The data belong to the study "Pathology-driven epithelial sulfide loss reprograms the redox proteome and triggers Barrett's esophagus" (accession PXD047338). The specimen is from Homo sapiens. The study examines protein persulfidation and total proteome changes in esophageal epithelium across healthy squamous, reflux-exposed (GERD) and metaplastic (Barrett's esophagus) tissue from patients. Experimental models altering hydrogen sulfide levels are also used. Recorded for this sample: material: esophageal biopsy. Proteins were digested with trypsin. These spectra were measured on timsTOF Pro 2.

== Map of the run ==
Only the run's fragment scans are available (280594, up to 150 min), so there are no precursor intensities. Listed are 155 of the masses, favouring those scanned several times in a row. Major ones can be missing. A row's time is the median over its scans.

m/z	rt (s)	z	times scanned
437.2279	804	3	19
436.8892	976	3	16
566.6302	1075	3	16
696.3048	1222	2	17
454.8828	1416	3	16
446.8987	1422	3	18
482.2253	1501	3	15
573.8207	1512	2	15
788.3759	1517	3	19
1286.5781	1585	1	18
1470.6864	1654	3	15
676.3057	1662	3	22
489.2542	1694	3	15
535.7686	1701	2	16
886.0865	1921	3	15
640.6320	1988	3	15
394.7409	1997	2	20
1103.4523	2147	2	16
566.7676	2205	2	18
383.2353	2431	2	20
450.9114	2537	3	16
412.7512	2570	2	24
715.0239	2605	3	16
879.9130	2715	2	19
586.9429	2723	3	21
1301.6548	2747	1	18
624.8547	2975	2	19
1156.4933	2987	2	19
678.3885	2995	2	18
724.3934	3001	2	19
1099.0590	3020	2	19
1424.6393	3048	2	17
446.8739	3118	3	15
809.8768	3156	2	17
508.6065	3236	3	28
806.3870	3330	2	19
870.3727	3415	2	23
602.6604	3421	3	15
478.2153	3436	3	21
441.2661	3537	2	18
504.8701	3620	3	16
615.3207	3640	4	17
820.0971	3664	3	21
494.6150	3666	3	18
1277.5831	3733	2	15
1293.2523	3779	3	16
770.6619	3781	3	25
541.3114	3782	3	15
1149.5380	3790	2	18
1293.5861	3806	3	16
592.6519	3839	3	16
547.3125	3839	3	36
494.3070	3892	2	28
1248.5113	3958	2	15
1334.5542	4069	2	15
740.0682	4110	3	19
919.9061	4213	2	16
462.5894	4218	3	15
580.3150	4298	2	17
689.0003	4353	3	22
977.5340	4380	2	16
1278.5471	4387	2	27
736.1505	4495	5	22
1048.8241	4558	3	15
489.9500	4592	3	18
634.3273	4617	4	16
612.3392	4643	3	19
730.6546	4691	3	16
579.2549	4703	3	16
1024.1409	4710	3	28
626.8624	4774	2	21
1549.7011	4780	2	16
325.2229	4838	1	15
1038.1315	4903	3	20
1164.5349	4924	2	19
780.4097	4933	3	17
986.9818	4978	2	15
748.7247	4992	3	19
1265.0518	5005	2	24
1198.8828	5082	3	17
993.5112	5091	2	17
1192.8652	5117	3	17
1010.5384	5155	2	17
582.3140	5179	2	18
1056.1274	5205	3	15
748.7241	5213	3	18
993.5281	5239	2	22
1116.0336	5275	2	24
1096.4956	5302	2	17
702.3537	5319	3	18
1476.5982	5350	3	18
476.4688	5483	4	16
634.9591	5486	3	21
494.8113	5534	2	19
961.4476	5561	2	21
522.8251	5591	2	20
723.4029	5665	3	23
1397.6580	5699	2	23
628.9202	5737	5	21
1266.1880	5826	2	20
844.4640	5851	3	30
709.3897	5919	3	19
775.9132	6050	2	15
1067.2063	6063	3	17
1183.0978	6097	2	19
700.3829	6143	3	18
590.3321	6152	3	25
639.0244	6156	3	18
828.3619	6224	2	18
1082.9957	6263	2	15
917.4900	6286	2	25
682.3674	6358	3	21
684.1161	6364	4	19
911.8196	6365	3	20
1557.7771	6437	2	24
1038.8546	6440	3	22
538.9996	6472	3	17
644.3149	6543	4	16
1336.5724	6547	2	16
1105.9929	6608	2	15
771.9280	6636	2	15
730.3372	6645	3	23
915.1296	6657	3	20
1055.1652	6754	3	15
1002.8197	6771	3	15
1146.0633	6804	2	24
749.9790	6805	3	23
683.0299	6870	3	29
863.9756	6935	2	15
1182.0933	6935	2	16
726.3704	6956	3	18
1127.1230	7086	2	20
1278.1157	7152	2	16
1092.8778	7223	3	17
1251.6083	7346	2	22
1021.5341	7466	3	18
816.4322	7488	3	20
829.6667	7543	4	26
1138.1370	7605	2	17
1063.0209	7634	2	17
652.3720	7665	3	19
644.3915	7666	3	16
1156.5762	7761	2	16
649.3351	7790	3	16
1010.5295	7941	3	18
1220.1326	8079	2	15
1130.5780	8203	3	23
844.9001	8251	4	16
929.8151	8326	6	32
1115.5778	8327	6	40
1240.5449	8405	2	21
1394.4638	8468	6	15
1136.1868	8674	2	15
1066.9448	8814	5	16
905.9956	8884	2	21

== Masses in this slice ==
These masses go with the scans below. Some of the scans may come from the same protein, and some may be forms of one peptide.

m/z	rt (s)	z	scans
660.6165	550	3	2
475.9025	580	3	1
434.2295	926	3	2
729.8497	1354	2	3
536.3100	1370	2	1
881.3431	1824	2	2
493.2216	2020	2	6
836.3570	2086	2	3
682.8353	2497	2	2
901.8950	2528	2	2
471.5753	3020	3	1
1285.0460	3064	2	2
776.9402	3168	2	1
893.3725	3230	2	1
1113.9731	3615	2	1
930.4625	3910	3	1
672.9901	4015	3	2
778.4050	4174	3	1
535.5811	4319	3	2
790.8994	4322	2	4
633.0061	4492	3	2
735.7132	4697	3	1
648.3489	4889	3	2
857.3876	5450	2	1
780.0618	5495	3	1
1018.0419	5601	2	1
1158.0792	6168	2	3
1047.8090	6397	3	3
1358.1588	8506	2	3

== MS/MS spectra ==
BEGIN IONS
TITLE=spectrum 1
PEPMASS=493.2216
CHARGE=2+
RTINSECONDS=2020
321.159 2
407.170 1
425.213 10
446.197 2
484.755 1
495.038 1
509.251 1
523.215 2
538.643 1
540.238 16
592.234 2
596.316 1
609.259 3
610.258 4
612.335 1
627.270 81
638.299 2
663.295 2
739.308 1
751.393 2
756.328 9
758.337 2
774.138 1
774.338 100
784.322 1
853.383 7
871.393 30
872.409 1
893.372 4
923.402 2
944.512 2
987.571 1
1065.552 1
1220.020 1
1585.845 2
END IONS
Best candidate: GGPFSDSYR
Probability: 0.99
Next best: none
Source protein: Carbonic anhydrase 1 (CA1, P00915)
Peak labels:
- y3, 425.21
- b5, 446.20
- y4-NH3, 523.22
- y4, 540.24
- y5-H2O, 609.26
- y5, 627.27
- y6-H2O, 756.33
- y6, 774.34
- y7-H2O, 853.38
- y7, 871.39

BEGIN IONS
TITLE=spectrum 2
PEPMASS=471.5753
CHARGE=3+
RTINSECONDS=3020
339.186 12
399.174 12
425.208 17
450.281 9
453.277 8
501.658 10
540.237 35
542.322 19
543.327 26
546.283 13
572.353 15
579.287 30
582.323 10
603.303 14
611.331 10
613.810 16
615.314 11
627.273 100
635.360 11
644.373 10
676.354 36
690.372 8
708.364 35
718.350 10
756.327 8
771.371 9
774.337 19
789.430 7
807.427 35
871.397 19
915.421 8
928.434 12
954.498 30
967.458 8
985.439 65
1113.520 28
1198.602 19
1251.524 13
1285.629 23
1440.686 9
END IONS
Relative to scan 1, the neutral mass is about 427.28 Da heavier. The peaks in common include that scan's y3, y4, y5, y6 and y7.
Best candidate: SVLKGGPFSDSYR
Probability: 0.99
Next best: none
Source protein: Carbonic anhydrase 1 (CA1, P00915)
Peak labels:
- y3, 425.21
- y4, 540.24
- b6, 542.32
- y11^2+, 613.81
- y5, 627.27
- y6-H2O, 756.33
- y6, 774.34
- y7, 871.40
- y8, 928.43
- y9, 985.44
- y10, 1113.52

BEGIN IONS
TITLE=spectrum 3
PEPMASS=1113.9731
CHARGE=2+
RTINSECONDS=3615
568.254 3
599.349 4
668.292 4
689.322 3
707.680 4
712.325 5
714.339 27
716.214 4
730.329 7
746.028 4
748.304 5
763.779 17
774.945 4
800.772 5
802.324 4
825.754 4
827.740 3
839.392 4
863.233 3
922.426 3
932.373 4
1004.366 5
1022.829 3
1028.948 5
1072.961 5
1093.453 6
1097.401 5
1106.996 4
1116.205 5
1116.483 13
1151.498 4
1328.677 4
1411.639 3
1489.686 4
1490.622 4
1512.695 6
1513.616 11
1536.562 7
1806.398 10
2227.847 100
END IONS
Best candidate: not identified

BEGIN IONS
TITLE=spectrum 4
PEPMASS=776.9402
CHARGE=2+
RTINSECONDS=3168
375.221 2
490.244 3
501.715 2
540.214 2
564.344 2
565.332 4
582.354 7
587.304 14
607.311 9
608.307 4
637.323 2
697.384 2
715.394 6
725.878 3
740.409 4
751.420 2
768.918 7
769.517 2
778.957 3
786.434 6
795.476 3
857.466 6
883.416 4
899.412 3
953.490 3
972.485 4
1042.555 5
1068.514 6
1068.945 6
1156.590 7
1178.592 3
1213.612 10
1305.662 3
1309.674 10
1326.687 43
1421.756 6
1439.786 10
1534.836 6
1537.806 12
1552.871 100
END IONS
Best candidate: LLIGNANAAKPDLDK
Probability: 0.99
Next best: none
Source protein: Mitochondrial import receptor subunit TOM70 (TOMM70, O94826)
Peak labels:
- y3, 375.22
- y4, 490.24
- b6-H2O, 564.34
- b6-NH3, 565.33
- b6, 582.35
- y5, 587.30
- y12^2+, 607.31
- y6-H2O, 697.38
- y6, 715.39
- y7, 786.43
- y8, 857.47
- y9-H2O, 953.49
- y10, 1042.56
- y11, 1156.59
- y12, 1213.61
- y13-NH3, 1309.67
- y13, 1326.69
- y14-H2O, 1421.76
- y14, 1439.79
- precursor, 1552.87

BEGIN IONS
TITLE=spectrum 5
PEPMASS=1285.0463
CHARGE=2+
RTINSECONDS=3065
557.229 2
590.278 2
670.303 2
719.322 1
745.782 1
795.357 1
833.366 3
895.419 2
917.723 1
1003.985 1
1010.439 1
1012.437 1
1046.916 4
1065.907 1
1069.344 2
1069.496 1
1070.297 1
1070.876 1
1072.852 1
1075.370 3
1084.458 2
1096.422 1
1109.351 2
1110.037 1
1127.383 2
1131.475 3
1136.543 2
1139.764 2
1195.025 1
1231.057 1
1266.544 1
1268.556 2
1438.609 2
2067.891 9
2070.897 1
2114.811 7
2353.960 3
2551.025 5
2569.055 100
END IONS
Best candidate: TNPEDIYPSNPTDDDVSSGSSSER
Probability: 0.90
Next best: none
Source protein: CD44 antigen (CD44, P16070)
Peak labels:
- b5, 557.23
- b6, 670.30
- b7, 833.37
- y9, 895.42
- y10, 1010.44
- b10, 1131.48
- y14, 1438.61
- y22, 2353.96

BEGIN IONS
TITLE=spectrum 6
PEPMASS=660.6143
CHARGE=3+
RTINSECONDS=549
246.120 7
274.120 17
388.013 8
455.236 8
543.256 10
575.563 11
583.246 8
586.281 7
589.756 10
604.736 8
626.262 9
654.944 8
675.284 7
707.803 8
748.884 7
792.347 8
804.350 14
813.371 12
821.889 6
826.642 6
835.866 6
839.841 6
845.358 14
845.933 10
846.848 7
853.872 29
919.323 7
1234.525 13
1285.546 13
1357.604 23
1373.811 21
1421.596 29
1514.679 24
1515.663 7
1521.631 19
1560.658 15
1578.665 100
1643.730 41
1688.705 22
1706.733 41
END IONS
Best candidate: SWQGTADGGM(ox)M(ox)DRDHKR
Probability: 0.90
Next best: none
Source protein: Scaffold attachment factor B1 (SAFB, Q15424)
Peak labels:
- a2, 246.12
- b2, 274.12
- precursor-NH3^3+, 654.94
- y11^2+, 675.28
- y15-NH3^2+, 845.36
- y15^2+, 853.87
- y10, 1234.53
- y13, 1521.63
- y14-H2O, 1560.66
- y14, 1578.67
- y15-H2O, 1688.71
- y15, 1706.73

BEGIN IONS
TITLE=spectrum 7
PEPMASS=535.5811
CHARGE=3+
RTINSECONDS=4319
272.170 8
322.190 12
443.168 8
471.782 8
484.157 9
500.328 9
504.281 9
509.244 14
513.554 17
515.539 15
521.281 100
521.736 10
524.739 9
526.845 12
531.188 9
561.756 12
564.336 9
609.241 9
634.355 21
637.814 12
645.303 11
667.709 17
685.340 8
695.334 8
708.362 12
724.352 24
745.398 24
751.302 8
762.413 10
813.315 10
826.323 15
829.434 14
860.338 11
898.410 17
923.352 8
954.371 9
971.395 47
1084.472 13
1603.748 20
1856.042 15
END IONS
Best candidate: ESISVSSEQLAQFR, carrying an aluminium ion in place of three protons (+23.958 Da) at an undetermined site
Probability: 0.40
Next best: another sequence or form (0.60)
Source protein: Carbonic anhydrase 1 (CA1, P00915), if the peptide is right
Peak labels:
- y2, 322.19
- y4, 521.28
- y5, 634.36
- y6-NH3, 745.40
- y6, 762.41
- y7-NH3, 898.41
- b9-NH3, 954.37
- b9, 971.40
- b10, 1084.47

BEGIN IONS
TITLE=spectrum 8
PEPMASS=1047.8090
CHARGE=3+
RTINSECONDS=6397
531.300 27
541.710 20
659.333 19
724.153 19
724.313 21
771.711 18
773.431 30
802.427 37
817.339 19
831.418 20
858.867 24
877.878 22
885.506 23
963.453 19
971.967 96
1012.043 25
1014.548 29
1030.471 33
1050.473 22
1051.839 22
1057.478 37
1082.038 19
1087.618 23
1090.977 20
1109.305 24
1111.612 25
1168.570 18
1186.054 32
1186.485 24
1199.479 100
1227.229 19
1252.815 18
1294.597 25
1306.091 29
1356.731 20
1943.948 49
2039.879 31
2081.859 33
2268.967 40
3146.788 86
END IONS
Best candidate: VMSEM(diox)LTEM(ox)VPGQEDSSDLELLQELNR
Probability: 0.10
Next best: VM(diox)SEM(ox)LTEMVPGQEDSSDLELLQELNR (0.10); VM(diox)SEMLTEM(ox)VPGQEDSSDLELLQELNR (0.05); another sequence or form (0.75)
Same sequence; the site is what is uncertain.
Source protein: TOM1-like protein 2 (TOM1L2, Q6ZVM7), if the peptide is right
Peak labels, assuming the first:
- y7, 885.51
- y17-NH3^2+, 963.45
- y17^2+, 971.97
- y8, 1014.55
- b10, 1199.48

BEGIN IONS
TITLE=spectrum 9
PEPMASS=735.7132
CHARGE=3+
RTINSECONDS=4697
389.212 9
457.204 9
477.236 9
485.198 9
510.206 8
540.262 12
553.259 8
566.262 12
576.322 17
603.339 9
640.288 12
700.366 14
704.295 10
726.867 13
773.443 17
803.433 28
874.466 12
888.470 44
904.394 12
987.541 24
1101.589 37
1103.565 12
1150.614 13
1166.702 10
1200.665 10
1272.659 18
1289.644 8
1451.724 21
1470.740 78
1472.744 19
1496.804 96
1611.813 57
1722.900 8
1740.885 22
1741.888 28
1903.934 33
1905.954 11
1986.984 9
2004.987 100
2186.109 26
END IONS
Best candidate: TVTYEDPQAVGGLASALDNRK
Probability: 0.99
Next best: none
Source protein: TOM1-like protein 2 (TOM1L2, Q6ZVM7)
Peak labels:
- y14^2+, 700.37
- y7, 803.43
- y8, 874.47
- y9, 987.54
- y11, 1101.59
- y12, 1200.67
- y15, 1496.80
- y16, 1611.81
- y17-H2O, 1722.90
- y17, 1740.89
- y17 isotope, 1741.89
- y18, 1903.93
- y19-H2O, 1986.98
- y19, 2004.99

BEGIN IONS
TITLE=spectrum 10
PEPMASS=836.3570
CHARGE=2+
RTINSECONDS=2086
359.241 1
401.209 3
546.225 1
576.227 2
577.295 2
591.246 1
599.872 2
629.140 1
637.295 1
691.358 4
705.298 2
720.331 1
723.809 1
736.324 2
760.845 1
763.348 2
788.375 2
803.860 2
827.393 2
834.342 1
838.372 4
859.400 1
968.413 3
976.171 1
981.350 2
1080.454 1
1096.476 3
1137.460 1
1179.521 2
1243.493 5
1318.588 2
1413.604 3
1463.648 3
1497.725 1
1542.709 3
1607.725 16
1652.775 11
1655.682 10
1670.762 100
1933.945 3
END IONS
Best candidate: SGGGGLM(diox)EEMNAM(ox)LAR
Probability: 0.35
Next best: another sequence or form (0.65)
Source protein: Vasodilator-stimulated phosphoprotein (VASP, P50552), if the peptide is right
Peak labels:
- y3, 359.24
- y6, 691.36
- b10, 981.35
- y9, 1080.45
- y10, 1243.49
- y12, 1413.60
- y14-CH4SO, 1463.65

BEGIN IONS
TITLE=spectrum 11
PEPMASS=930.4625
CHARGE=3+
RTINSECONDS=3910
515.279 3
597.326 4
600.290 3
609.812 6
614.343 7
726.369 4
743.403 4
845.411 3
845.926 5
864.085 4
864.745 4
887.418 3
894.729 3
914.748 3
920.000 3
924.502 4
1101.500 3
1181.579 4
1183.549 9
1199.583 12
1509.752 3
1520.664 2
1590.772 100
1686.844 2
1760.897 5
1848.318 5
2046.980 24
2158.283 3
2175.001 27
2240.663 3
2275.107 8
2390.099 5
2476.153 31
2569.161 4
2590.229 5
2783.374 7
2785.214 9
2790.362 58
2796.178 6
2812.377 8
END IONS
Best candidate: SLLSNVEGDNAVPM(ox)QHNNR(me)PTQPLK
Probability: 0.30
Next best: another sequence or form (0.70)
Source protein: Carbonic anhydrase 1 (CA1, P00915), if the peptide is right
Peak labels:
- b5, 515.28
- b6-NH3, 597.33
- b6, 614.34
- b7-NH3, 726.37
- b7, 743.40
- b12-H2O, 1181.58
- b12, 1199.58
- y13, 1590.77
- y15, 1760.90
- y18, 2046.98
- y20, 2275.11
- y22, 2476.15

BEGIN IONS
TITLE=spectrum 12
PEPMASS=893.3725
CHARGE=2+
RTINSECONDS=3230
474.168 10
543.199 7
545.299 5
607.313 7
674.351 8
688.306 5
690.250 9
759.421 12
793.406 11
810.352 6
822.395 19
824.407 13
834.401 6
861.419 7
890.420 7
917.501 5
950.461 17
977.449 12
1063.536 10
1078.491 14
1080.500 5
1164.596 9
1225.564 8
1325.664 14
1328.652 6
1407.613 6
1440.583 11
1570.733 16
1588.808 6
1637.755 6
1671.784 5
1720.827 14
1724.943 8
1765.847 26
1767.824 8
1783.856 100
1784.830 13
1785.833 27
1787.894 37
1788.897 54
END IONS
Best candidate: (pyro)-QM(ox)QSSFTSSEQELER
Probability: 0.90
Next best: none
Source protein: Kinectin (KTN1, Q86UP2)
Peak labels:
- b4, 474.17
- y5, 674.35
- b6-H2O, 690.25
- y7, 890.42
- y8, 977.45
- y9, 1078.49
- y10, 1225.56

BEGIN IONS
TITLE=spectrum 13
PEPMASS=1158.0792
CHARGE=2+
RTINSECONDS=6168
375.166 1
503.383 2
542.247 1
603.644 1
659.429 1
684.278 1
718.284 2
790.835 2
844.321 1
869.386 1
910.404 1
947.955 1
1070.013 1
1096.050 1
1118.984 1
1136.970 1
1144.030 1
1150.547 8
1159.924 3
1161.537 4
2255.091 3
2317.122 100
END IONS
Best candidate: none found

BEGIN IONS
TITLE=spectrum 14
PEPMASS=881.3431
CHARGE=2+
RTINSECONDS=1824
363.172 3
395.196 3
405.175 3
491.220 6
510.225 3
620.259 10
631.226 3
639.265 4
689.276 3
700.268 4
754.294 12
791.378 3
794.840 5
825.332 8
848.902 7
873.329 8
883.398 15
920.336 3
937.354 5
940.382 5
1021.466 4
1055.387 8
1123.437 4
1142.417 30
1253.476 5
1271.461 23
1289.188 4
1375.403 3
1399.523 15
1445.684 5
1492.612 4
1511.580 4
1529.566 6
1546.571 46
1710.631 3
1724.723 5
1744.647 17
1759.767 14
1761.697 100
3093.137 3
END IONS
Best candidate: SQFQESDDADEDYGR
Probability: 0.99
Next best: none
Source protein: Nuclear ubiquitous casein and cyclin-dependent kinase substrate 1 (NUCKS1, Q9H1E3)
Peak labels:
- b3, 363.17
- y3, 395.20
- int(FQE), 405.18
- b4, 491.22
- y4, 510.23
- b5, 620.26
- y5, 639.27
- b6-H2O, 689.28
- y12^2+, 700.27
- y6, 754.29
- y7, 825.33
- b8-NH3, 920.34
- b8, 937.35
- y8, 940.38
- y9, 1055.39
- b10, 1123.44
- y10, 1142.42
- y11-H2O, 1253.48
- y11, 1271.46
- y12, 1399.52
- y13-NH3, 1529.57
- y13, 1546.57

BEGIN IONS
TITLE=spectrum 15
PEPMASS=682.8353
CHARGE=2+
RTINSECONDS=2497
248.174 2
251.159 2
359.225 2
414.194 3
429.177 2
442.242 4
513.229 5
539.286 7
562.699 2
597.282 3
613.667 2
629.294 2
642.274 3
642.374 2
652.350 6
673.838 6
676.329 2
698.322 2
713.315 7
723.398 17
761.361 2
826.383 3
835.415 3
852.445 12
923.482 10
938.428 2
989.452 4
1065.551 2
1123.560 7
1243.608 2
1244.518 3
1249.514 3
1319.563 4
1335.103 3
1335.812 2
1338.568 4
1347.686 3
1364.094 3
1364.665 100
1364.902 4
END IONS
Best candidate: SKD(-h2o)EAEALYQTK
Probability: 0.35
Next best: SKDE(-h2o)AEALYQTK (0.30); S(-h2o)KDEAEALYQTK (0.25)
Same sequence; the site is what is uncertain.
Source protein: Keratin, type II cytoskeletal 1b (KRT77, Q7Z794) (or a close relative), a common contaminant
Peak labels, assuming the first:
- b5, 513.23
- y4, 539.29
- b6, 642.27
- precursor-H2O^2+, 673.84
- b7, 713.32
- y6, 723.40
- b8, 826.38
- y7-NH3, 835.42
- y7, 852.45
- y8, 923.48
- b9, 989.45
- precursor, 1364.67

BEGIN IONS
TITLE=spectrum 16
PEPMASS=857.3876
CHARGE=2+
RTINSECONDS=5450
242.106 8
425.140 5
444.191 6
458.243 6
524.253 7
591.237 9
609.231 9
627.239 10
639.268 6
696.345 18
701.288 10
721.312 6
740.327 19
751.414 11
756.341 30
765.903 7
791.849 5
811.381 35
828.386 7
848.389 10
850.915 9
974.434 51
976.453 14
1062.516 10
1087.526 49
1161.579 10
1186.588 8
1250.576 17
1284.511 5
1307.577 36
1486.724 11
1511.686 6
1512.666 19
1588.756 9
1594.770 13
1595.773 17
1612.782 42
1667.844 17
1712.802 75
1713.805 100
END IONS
Best candidate: TTGFGM(diox)IYDSLDYAK
Probability: 0.90
Next best: none
Source protein: Small ribosomal subunit protein eS24 (RPS24, P62847)
Peak labels:
- b6-H2O, 609.23
- b6, 627.24
- y6, 696.35
- b7, 740.33
- y13^2+, 756.34
- y7, 811.38
- precursor-H2O^2+, 848.39
- y8, 974.43
- y9, 1087.53
- y10, 1250.58
- y11, 1307.58
- y13, 1511.69

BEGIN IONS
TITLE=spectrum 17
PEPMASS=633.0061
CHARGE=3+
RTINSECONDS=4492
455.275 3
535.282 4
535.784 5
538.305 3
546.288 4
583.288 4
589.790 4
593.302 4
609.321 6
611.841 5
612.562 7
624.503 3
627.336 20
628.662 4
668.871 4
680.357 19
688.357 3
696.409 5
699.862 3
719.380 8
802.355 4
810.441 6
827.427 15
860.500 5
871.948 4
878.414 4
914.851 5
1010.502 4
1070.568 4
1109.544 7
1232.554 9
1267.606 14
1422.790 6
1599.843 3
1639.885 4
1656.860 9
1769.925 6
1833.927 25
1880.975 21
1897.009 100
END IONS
Best candidate: EQIMVLNNKFASFIDK
Probability: 0.90
Next best: none
Source protein: Keratin, type II cytoskeletal 1b (KRT77, Q7Z794) (or a close relative), a common contaminant
Peak labels:
- y9^2+, 535.28
- b9^2+, 535.78
- b5-H2O, 583.29
- y5, 609.32
- y6, 680.36
- b12^2+, 688.36
- y7, 827.43
- b9, 1070.57
- y14, 1639.89

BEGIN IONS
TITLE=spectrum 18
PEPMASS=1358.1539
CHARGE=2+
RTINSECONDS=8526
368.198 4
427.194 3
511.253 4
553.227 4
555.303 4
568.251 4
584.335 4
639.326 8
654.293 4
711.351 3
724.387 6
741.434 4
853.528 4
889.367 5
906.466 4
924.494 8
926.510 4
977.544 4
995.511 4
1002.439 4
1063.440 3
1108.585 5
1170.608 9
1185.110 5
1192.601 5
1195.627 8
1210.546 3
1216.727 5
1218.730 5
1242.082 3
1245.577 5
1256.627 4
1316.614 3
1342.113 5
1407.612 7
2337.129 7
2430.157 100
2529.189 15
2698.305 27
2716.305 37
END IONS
Best candidate: SVVPGGGAVEAALSIYLENYATSM(ox)GSR
Probability: 0.90
Next best: none
Source protein: T-complex protein 1 subunit alpha (TCP1, P17987)
Peak labels:
- y6, 654.29
- b9, 724.39
- b11-H2O, 906.47
- b11, 924.49
- b12, 995.51
- y9, 1002.44
- b13, 1108.59
- b14, 1195.63
- y25-NH3^2+, 1256.63
- y12, 1407.61
- y24, 2430.16
- y25, 2529.19

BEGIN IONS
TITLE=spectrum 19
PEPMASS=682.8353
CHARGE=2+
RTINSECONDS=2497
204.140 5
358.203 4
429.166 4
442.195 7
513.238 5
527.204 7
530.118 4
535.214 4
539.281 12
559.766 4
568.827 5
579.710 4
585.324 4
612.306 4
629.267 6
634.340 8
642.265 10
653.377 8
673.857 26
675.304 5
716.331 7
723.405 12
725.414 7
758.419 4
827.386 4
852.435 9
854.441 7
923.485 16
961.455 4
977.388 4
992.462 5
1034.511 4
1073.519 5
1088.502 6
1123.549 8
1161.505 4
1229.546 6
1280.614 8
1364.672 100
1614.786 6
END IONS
Best candidate: SKDE(-h2o)AEALYQTK
Probability: 0.30
Next best: SKD(-h2o)EAEALYQTK (0.05); another sequence or form (0.65)
Same sequence; the site is what is uncertain.
Source protein: Keratin, type II cytoskeletal 1b (KRT77, Q7Z794) (or a close relative), a common contaminant, if the peptide is right
Peak labels, assuming the first:
- y3-H2O, 358.20
- b4, 442.20
- b5, 513.24
- y4, 539.28
- b6, 642.27
- y6, 723.41
- y7, 852.44
- y8, 923.49
- y9, 1034.51
- precursor, 1364.67

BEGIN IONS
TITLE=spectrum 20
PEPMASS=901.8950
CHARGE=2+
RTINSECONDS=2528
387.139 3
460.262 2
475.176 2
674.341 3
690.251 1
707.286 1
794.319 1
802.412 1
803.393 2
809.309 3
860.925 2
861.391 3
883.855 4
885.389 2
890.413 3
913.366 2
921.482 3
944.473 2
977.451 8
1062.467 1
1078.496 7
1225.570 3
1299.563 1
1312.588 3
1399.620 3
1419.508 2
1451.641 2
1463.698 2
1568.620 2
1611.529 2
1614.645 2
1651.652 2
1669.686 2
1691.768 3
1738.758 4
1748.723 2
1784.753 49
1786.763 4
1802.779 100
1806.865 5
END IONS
Against scan 12, the neutral mass is about 17.05 Da heavier. Recurring here: scan 12's y5, y7, y8, y9 and y10.
Best candidate: QM(ox)QSSFTSSEQELER
Probability: 0.99
Next best: none
Source protein: Kinectin (KTN1, Q86UP2)
Peak labels:
- b3-NH3, 387.14
- y5, 674.34
- b6-H2O, 707.29
- y6, 803.39
- b7-NH3, 809.31
- y7, 890.41
- b8, 913.37
- y8, 977.45
- y9, 1078.50
- y10, 1225.57
- y11, 1312.59
- y12, 1399.62
- precursor, 1802.78

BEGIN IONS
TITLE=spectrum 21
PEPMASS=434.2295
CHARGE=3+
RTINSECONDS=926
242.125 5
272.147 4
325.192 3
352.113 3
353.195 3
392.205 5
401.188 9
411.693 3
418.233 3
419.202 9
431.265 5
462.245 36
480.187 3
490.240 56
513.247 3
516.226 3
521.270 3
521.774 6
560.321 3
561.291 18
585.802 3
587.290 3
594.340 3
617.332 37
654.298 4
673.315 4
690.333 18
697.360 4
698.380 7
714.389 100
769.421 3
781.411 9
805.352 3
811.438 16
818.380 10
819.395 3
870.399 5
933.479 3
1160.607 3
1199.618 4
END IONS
Best candidate: RDFAPPGQ(deam)QKR
Probability: 0.95
Next best: none
Source protein: Voltage-gated monoatomic cation channel TMEM109 (TMEM109, Q9BVC6)
Peak labels:
- y4-NH3^2+, 272.15
- b3-H2O, 401.19
- b3, 419.20
- y3, 431.27
- a4, 462.25
- b4, 490.24
- y4, 560.32
- b5, 587.29
- y5, 617.33
- y6-NH3, 697.36
- y6, 714.39
- y7, 811.44
- b8, 870.40

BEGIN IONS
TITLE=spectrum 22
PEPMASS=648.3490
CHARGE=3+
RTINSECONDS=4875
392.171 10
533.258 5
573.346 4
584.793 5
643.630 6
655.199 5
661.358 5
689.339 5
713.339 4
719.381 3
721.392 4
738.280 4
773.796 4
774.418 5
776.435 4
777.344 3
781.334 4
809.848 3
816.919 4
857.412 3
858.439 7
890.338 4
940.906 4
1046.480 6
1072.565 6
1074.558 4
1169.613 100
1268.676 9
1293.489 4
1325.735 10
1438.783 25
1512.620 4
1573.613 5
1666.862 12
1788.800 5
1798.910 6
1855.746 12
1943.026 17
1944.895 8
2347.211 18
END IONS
Best candidate: LYDILGVPPGASENELKK
Probability: 0.85
Next best: another sequence or form (0.15)
Source protein: DnaJ homolog subfamily A member 2 (DNAJA2, O60884)
Peak labels:
- y15^2+, 776.44
- y10, 1072.57
- y11, 1169.61
- y12, 1268.68
- y14, 1438.78

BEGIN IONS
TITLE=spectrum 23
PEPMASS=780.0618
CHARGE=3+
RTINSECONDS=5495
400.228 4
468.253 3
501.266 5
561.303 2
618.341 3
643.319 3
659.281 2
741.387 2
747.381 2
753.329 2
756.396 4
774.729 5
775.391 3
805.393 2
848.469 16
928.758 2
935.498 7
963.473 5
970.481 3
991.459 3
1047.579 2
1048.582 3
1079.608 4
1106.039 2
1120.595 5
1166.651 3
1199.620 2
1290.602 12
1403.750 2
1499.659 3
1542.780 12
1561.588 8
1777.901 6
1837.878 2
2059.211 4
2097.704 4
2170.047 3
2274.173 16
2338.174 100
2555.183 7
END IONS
Best candidate: KGVEFPM(ox)ADLDALSPIHTPQR
Probability: 0.90
Next best: none
Source protein: TOM1-like protein 2 (TOM1L2, Q6ZVM7)
Peak labels:
- y3, 400.23
- y8^2+, 468.25
- b5, 561.30
- b7-CH4SO, 741.39
- b7, 805.39
- y7, 848.47
- y8, 935.50
- b9, 991.46
- y9, 1048.58
- b12, 1290.60
- y16, 1777.90
- precursor, 2338.17

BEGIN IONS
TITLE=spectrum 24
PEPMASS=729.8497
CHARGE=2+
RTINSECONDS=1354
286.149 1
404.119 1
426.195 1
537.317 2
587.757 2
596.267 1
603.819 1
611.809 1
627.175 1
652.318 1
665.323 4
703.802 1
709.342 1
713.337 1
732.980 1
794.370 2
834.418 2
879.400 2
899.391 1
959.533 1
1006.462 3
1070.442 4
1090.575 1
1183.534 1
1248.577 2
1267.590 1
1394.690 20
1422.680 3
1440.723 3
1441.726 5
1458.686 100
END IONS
Best candidate: EREHLEM(ox)ELEK
Probability: 0.90
Next best: none
Source protein: Kinectin (KTN1, Q86UP2)
Peak labels:
- b2, 286.15
- y5, 665.32
- b6, 794.37
- b8, 1070.44
- b9, 1183.53
- b10-CH4SO, 1248.58
- precursor, 1458.69

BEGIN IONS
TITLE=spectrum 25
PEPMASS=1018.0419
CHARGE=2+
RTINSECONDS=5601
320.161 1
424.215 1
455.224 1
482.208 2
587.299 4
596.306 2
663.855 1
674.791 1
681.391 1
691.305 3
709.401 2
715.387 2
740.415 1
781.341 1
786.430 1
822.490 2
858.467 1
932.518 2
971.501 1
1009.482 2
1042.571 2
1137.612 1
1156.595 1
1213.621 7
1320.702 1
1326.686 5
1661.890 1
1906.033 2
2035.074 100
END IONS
Compared with scan 4, this peptide measures about 482.20 Da heavier. Shared peaks include that scan's y5, y6, y7, y10, y11, y12 and y13.
Best candidate: ATFYLLIGNANAAKPDLDK
Probability: 0.99
Next best: none
Source protein: Mitochondrial import receptor subunit TOM70 (TOMM70, O94826)
Peak labels:
- b3, 320.16
- y5, 587.30
- b5, 596.31
- y13^2+, 663.86
- b6, 709.40
- y6, 715.39
- y7, 786.43
- b7, 822.49
- y16^2+, 858.47
- y9, 971.50
- y10, 1042.57
- y11, 1156.60
- y12, 1213.62
- b13, 1320.70
- y13, 1326.69
- precursor, 2035.07

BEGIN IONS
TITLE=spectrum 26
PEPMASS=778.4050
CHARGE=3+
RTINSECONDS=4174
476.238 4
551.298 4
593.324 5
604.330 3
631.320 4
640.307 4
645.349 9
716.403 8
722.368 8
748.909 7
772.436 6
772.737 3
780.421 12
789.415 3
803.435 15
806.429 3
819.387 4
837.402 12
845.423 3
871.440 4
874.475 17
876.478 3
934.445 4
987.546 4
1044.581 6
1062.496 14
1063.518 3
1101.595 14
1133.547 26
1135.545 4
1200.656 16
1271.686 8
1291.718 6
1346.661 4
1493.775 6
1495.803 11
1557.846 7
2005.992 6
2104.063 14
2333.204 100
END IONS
Against scan 9, this peptide measures about 128.08 Da heavier. Recurring here: that scan's y7, y8, y9, y11 and y12.
Best candidate: KTVTYEDPQAVGGLASALDNRK
Probability: 0.99
Next best: none
Source protein: TOM1-like protein 2 (TOM1L2, Q6ZVM7)
Peak labels:
- y11^2+, 551.30
- b5, 593.32
- y6, 716.40
- b6, 722.37
- y15^2+, 748.91
- precursor-NH3^3+, 772.74
- y7, 803.44
- y16^2+, 806.43
- b7-H2O, 819.39
- b7, 837.40
- y8, 874.48
- b8, 934.45
- y9, 987.55
- y10, 1044.58
- b9, 1062.50
- y11, 1101.60
- b10, 1133.55
- y12, 1200.66
- y13, 1271.69
- b13, 1346.66
- y20, 2104.06
- precursor, 2333.20

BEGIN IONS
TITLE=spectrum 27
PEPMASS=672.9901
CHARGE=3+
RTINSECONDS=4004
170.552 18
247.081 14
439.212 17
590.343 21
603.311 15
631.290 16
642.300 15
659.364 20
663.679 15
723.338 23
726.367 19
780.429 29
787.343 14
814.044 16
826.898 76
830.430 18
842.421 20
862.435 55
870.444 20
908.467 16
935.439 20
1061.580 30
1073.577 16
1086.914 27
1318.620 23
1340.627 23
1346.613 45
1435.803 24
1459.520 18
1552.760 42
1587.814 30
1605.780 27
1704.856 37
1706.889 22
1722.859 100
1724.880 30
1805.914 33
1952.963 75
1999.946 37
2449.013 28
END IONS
Best candidate: FM(ox)ATNDLM(ox)TELQKDSIK
Probability: 0.90
Next best: none
Source protein: Cullin-associated NEDD8-dissociated protein 1 (CAND1, Q86VP6)
Peak labels:
- y5, 590.34
- y16^2+, 935.44
- y9, 1061.58
- y14-CH4SO, 1587.81
- y15-H2O, 1704.86
- y15, 1722.86

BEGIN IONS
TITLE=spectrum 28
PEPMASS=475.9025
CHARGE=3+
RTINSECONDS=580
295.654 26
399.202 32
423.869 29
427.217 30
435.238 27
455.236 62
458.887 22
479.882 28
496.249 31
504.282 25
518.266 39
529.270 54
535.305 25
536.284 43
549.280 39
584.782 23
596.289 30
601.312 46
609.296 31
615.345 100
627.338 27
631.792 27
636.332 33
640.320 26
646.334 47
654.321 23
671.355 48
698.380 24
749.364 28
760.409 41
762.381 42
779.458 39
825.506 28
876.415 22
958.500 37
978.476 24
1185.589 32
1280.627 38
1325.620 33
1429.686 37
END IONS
Best candidate: HSPLTQM(ox)GPAKDK
Probability: 0.90
Next best: none
Source protein: Small ribosomal subunit protein bS1m (MRPS28, Q9Y2Q9)
Peak labels:
- b4, 435.24
- y9^2+, 496.25
- b5-H2O, 518.27
- b5, 536.28
- y11^2+, 601.31
- y6, 615.35
- b12-NH3^2+, 631.79
- b12^2+, 640.32
- b6-H2O, 646.33
- y7-CH4SO, 698.38
- y7, 762.38

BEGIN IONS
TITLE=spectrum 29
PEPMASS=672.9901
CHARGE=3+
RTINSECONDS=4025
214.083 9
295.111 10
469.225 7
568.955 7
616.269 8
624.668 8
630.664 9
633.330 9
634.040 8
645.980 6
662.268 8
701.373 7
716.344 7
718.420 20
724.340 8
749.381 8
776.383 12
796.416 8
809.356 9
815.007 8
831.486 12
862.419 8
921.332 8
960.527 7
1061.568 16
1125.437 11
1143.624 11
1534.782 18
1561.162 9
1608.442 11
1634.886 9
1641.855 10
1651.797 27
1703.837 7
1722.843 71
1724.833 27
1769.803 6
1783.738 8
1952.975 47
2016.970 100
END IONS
Best candidate: FM(ox)ATNDLM(ox)TELQKDSIK
Probability: 0.90
Next best: none
Source protein: Cullin-associated NEDD8-dissociated protein 1 (CAND1, Q86VP6)
Peak labels:
- b2, 295.11
- y6-NH3, 701.37
- y6, 718.42
- b7, 809.36
- y7, 831.49
- y8, 960.53
- y9, 1061.57
- y14, 1651.80
- y15, 1722.84

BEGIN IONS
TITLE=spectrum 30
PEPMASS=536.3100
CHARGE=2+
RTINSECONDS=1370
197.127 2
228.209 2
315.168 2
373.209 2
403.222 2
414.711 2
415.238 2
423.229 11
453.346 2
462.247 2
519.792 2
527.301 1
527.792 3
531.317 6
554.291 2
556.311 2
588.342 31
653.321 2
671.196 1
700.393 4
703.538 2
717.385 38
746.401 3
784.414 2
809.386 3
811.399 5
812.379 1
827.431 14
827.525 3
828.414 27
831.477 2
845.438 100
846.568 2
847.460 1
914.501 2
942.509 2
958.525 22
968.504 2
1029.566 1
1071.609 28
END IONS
Best candidate: LIQEGKLDR
Probability: 0.99
Next best: none
Source protein: NADH dehydrogenase [ubiquinone] 1 beta subcomplex subunit 4 (NDUFB4, O95168)
Peak labels:
- y3, 403.22
- y7-NH3^2+, 414.71
- y7^2+, 423.23
- precursor-H2O^2+, 527.30
- precursor-NH3^2+, 527.79
- y4, 531.32
- y5, 588.34
- y6, 717.39
- y7-H2O, 827.43
- y7-NH3, 828.41
- y7, 845.44
- y8, 958.53
- precursor, 1071.61

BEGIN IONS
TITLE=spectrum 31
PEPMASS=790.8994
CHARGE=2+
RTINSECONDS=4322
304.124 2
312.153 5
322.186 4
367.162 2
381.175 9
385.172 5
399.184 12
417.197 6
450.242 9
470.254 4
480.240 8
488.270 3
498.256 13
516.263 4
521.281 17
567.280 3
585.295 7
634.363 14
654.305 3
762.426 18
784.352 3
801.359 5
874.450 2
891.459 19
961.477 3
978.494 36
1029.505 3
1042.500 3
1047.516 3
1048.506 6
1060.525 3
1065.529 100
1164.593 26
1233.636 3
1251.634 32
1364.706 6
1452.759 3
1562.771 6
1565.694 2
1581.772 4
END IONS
Best candidate: ESISVSSEQLAQFR
Probability: 0.99
Next best: none
Source protein: Carbonic anhydrase 1 (CA1, P00915)
Peak labels:
- b3-H2O, 312.15
- y2, 322.19
- b4-H2O, 399.18
- b4, 417.20
- y3, 450.24
- a5, 488.27
- b5-H2O, 498.26
- b5, 516.26
- y4, 521.28
- y5, 634.36
- y6, 762.43
- b8-H2O, 801.36
- y7-NH3, 874.45
- y7, 891.46
- y8-NH3, 961.48
- y8, 978.49
- b10-H2O, 1042.50
- y9-H2O, 1047.52
- y9-NH3, 1048.51
- b10, 1060.53
- y9, 1065.53
- y10, 1164.59
- y11, 1251.63
- y12, 1364.71

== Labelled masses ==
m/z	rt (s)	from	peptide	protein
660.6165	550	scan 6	SWQGTADGGM(ox)M(ox)DRDHKR	SAFB
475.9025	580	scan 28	HSPLTQM(ox)GPAKDK	MRPS28
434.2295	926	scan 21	RDFAPPGQ(deam)QKR	TMEM109
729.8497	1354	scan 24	EREHLEM(ox)ELEK	KTN1
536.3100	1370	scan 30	LIQEGKLDR	NDUFB4
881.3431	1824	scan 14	SQFQESDDADEDYGR	NUCKS1
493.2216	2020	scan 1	GGPFSDSYR	CA1
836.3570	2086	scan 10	SGGGGLM(diox)EEMNAM(ox)LAR (only a guess)	VASP, if the peptide is right
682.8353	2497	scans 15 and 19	SKD(-h2o)EAEALYQTK (site uncertain)	KRT77 (or a close relative), a contaminant
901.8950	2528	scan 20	QM(ox)QSSFTSSEQELER	KTN1
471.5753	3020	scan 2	SVLKGGPFSDSYR	CA1
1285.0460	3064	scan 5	TNPEDIYPSNPTDDDVSSGSSSER	CD44
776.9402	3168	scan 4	LLIGNANAAKPDLDK	TOMM70
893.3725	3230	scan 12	(pyro)-QM(ox)QSSFTSSEQELER	KTN1
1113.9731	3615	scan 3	unknown	-
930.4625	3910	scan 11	SLLSNVEGDNAVPM(ox)QHNNR(me)PTQPLK (only a guess)	CA1, if the peptide is right
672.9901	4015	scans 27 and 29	FM(ox)ATNDLM(ox)TELQKDSIK	CAND1
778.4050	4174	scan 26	KTVTYEDPQAVGGLASALDNRK	TOM1L2
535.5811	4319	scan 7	ESISVSSEQLAQFR with an aluminium ion in place of three protons (+23.958 Da); the site is not settled (only a guess)	CA1, if the peptide is right
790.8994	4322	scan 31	ESISVSSEQLAQFR	CA1
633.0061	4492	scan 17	EQIMVLNNKFASFIDK	KRT77 (or a close relative), a contaminant
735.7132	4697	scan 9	TVTYEDPQAVGGLASALDNRK	TOM1L2
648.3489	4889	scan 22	LYDILGVPPGASENELKK	DNAJA2
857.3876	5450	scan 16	TTGFGM(diox)IYDSLDYAK	RPS24
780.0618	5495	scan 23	KGVEFPM(ox)ADLDALSPIHTPQR	TOM1L2
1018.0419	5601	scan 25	ATFYLLIGNANAAKPDLDK	TOMM70
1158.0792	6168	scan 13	unknown	-
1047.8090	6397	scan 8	VMSEM(diox)LTEM(ox)VPGQEDSSDLELLQELNR (only a guess)	TOM1L2, if the peptide is right
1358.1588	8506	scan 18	SVVPGGGAVEAALSIYLENYATSM(ox)GSR	TCP1

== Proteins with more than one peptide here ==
- Scans 1, 2 and 31: 3 peptides of Carbonic anhydrase 1 (CA1, P00915). These scans cover residues 78-90 and 215-228 of its 261 residues. Scans 7 and 11 may belong here too.
- Scans 4 and 25: 2 peptides of Mitochondrial import receptor subunit TOM70 (TOMM70, O94826). These scans cover residues 336-354 of its 608 residues.
- Scans 9, 23 and 26: 3 peptides of TOM1-like protein 2 (TOM1L2, Q6ZVM7). These scans cover residues 147-167 and 400-421 of its 507 residues. Scan 8 may belong here too.
- Scans 12, 20 and 24: 2 peptides of Kinectin (KTN1, Q86UP2). These scans cover residues 1177-1191 and 1205-1215 of its 1357 residues.
- Scans 15 and 17: 2 peptides of Keratin, type II cytoskeletal 1b (KRT77, Q7Z794), a common contaminant. These scans cover residues 166-181 and 349-360 of its 578 residues. Scan 19 may belong here too.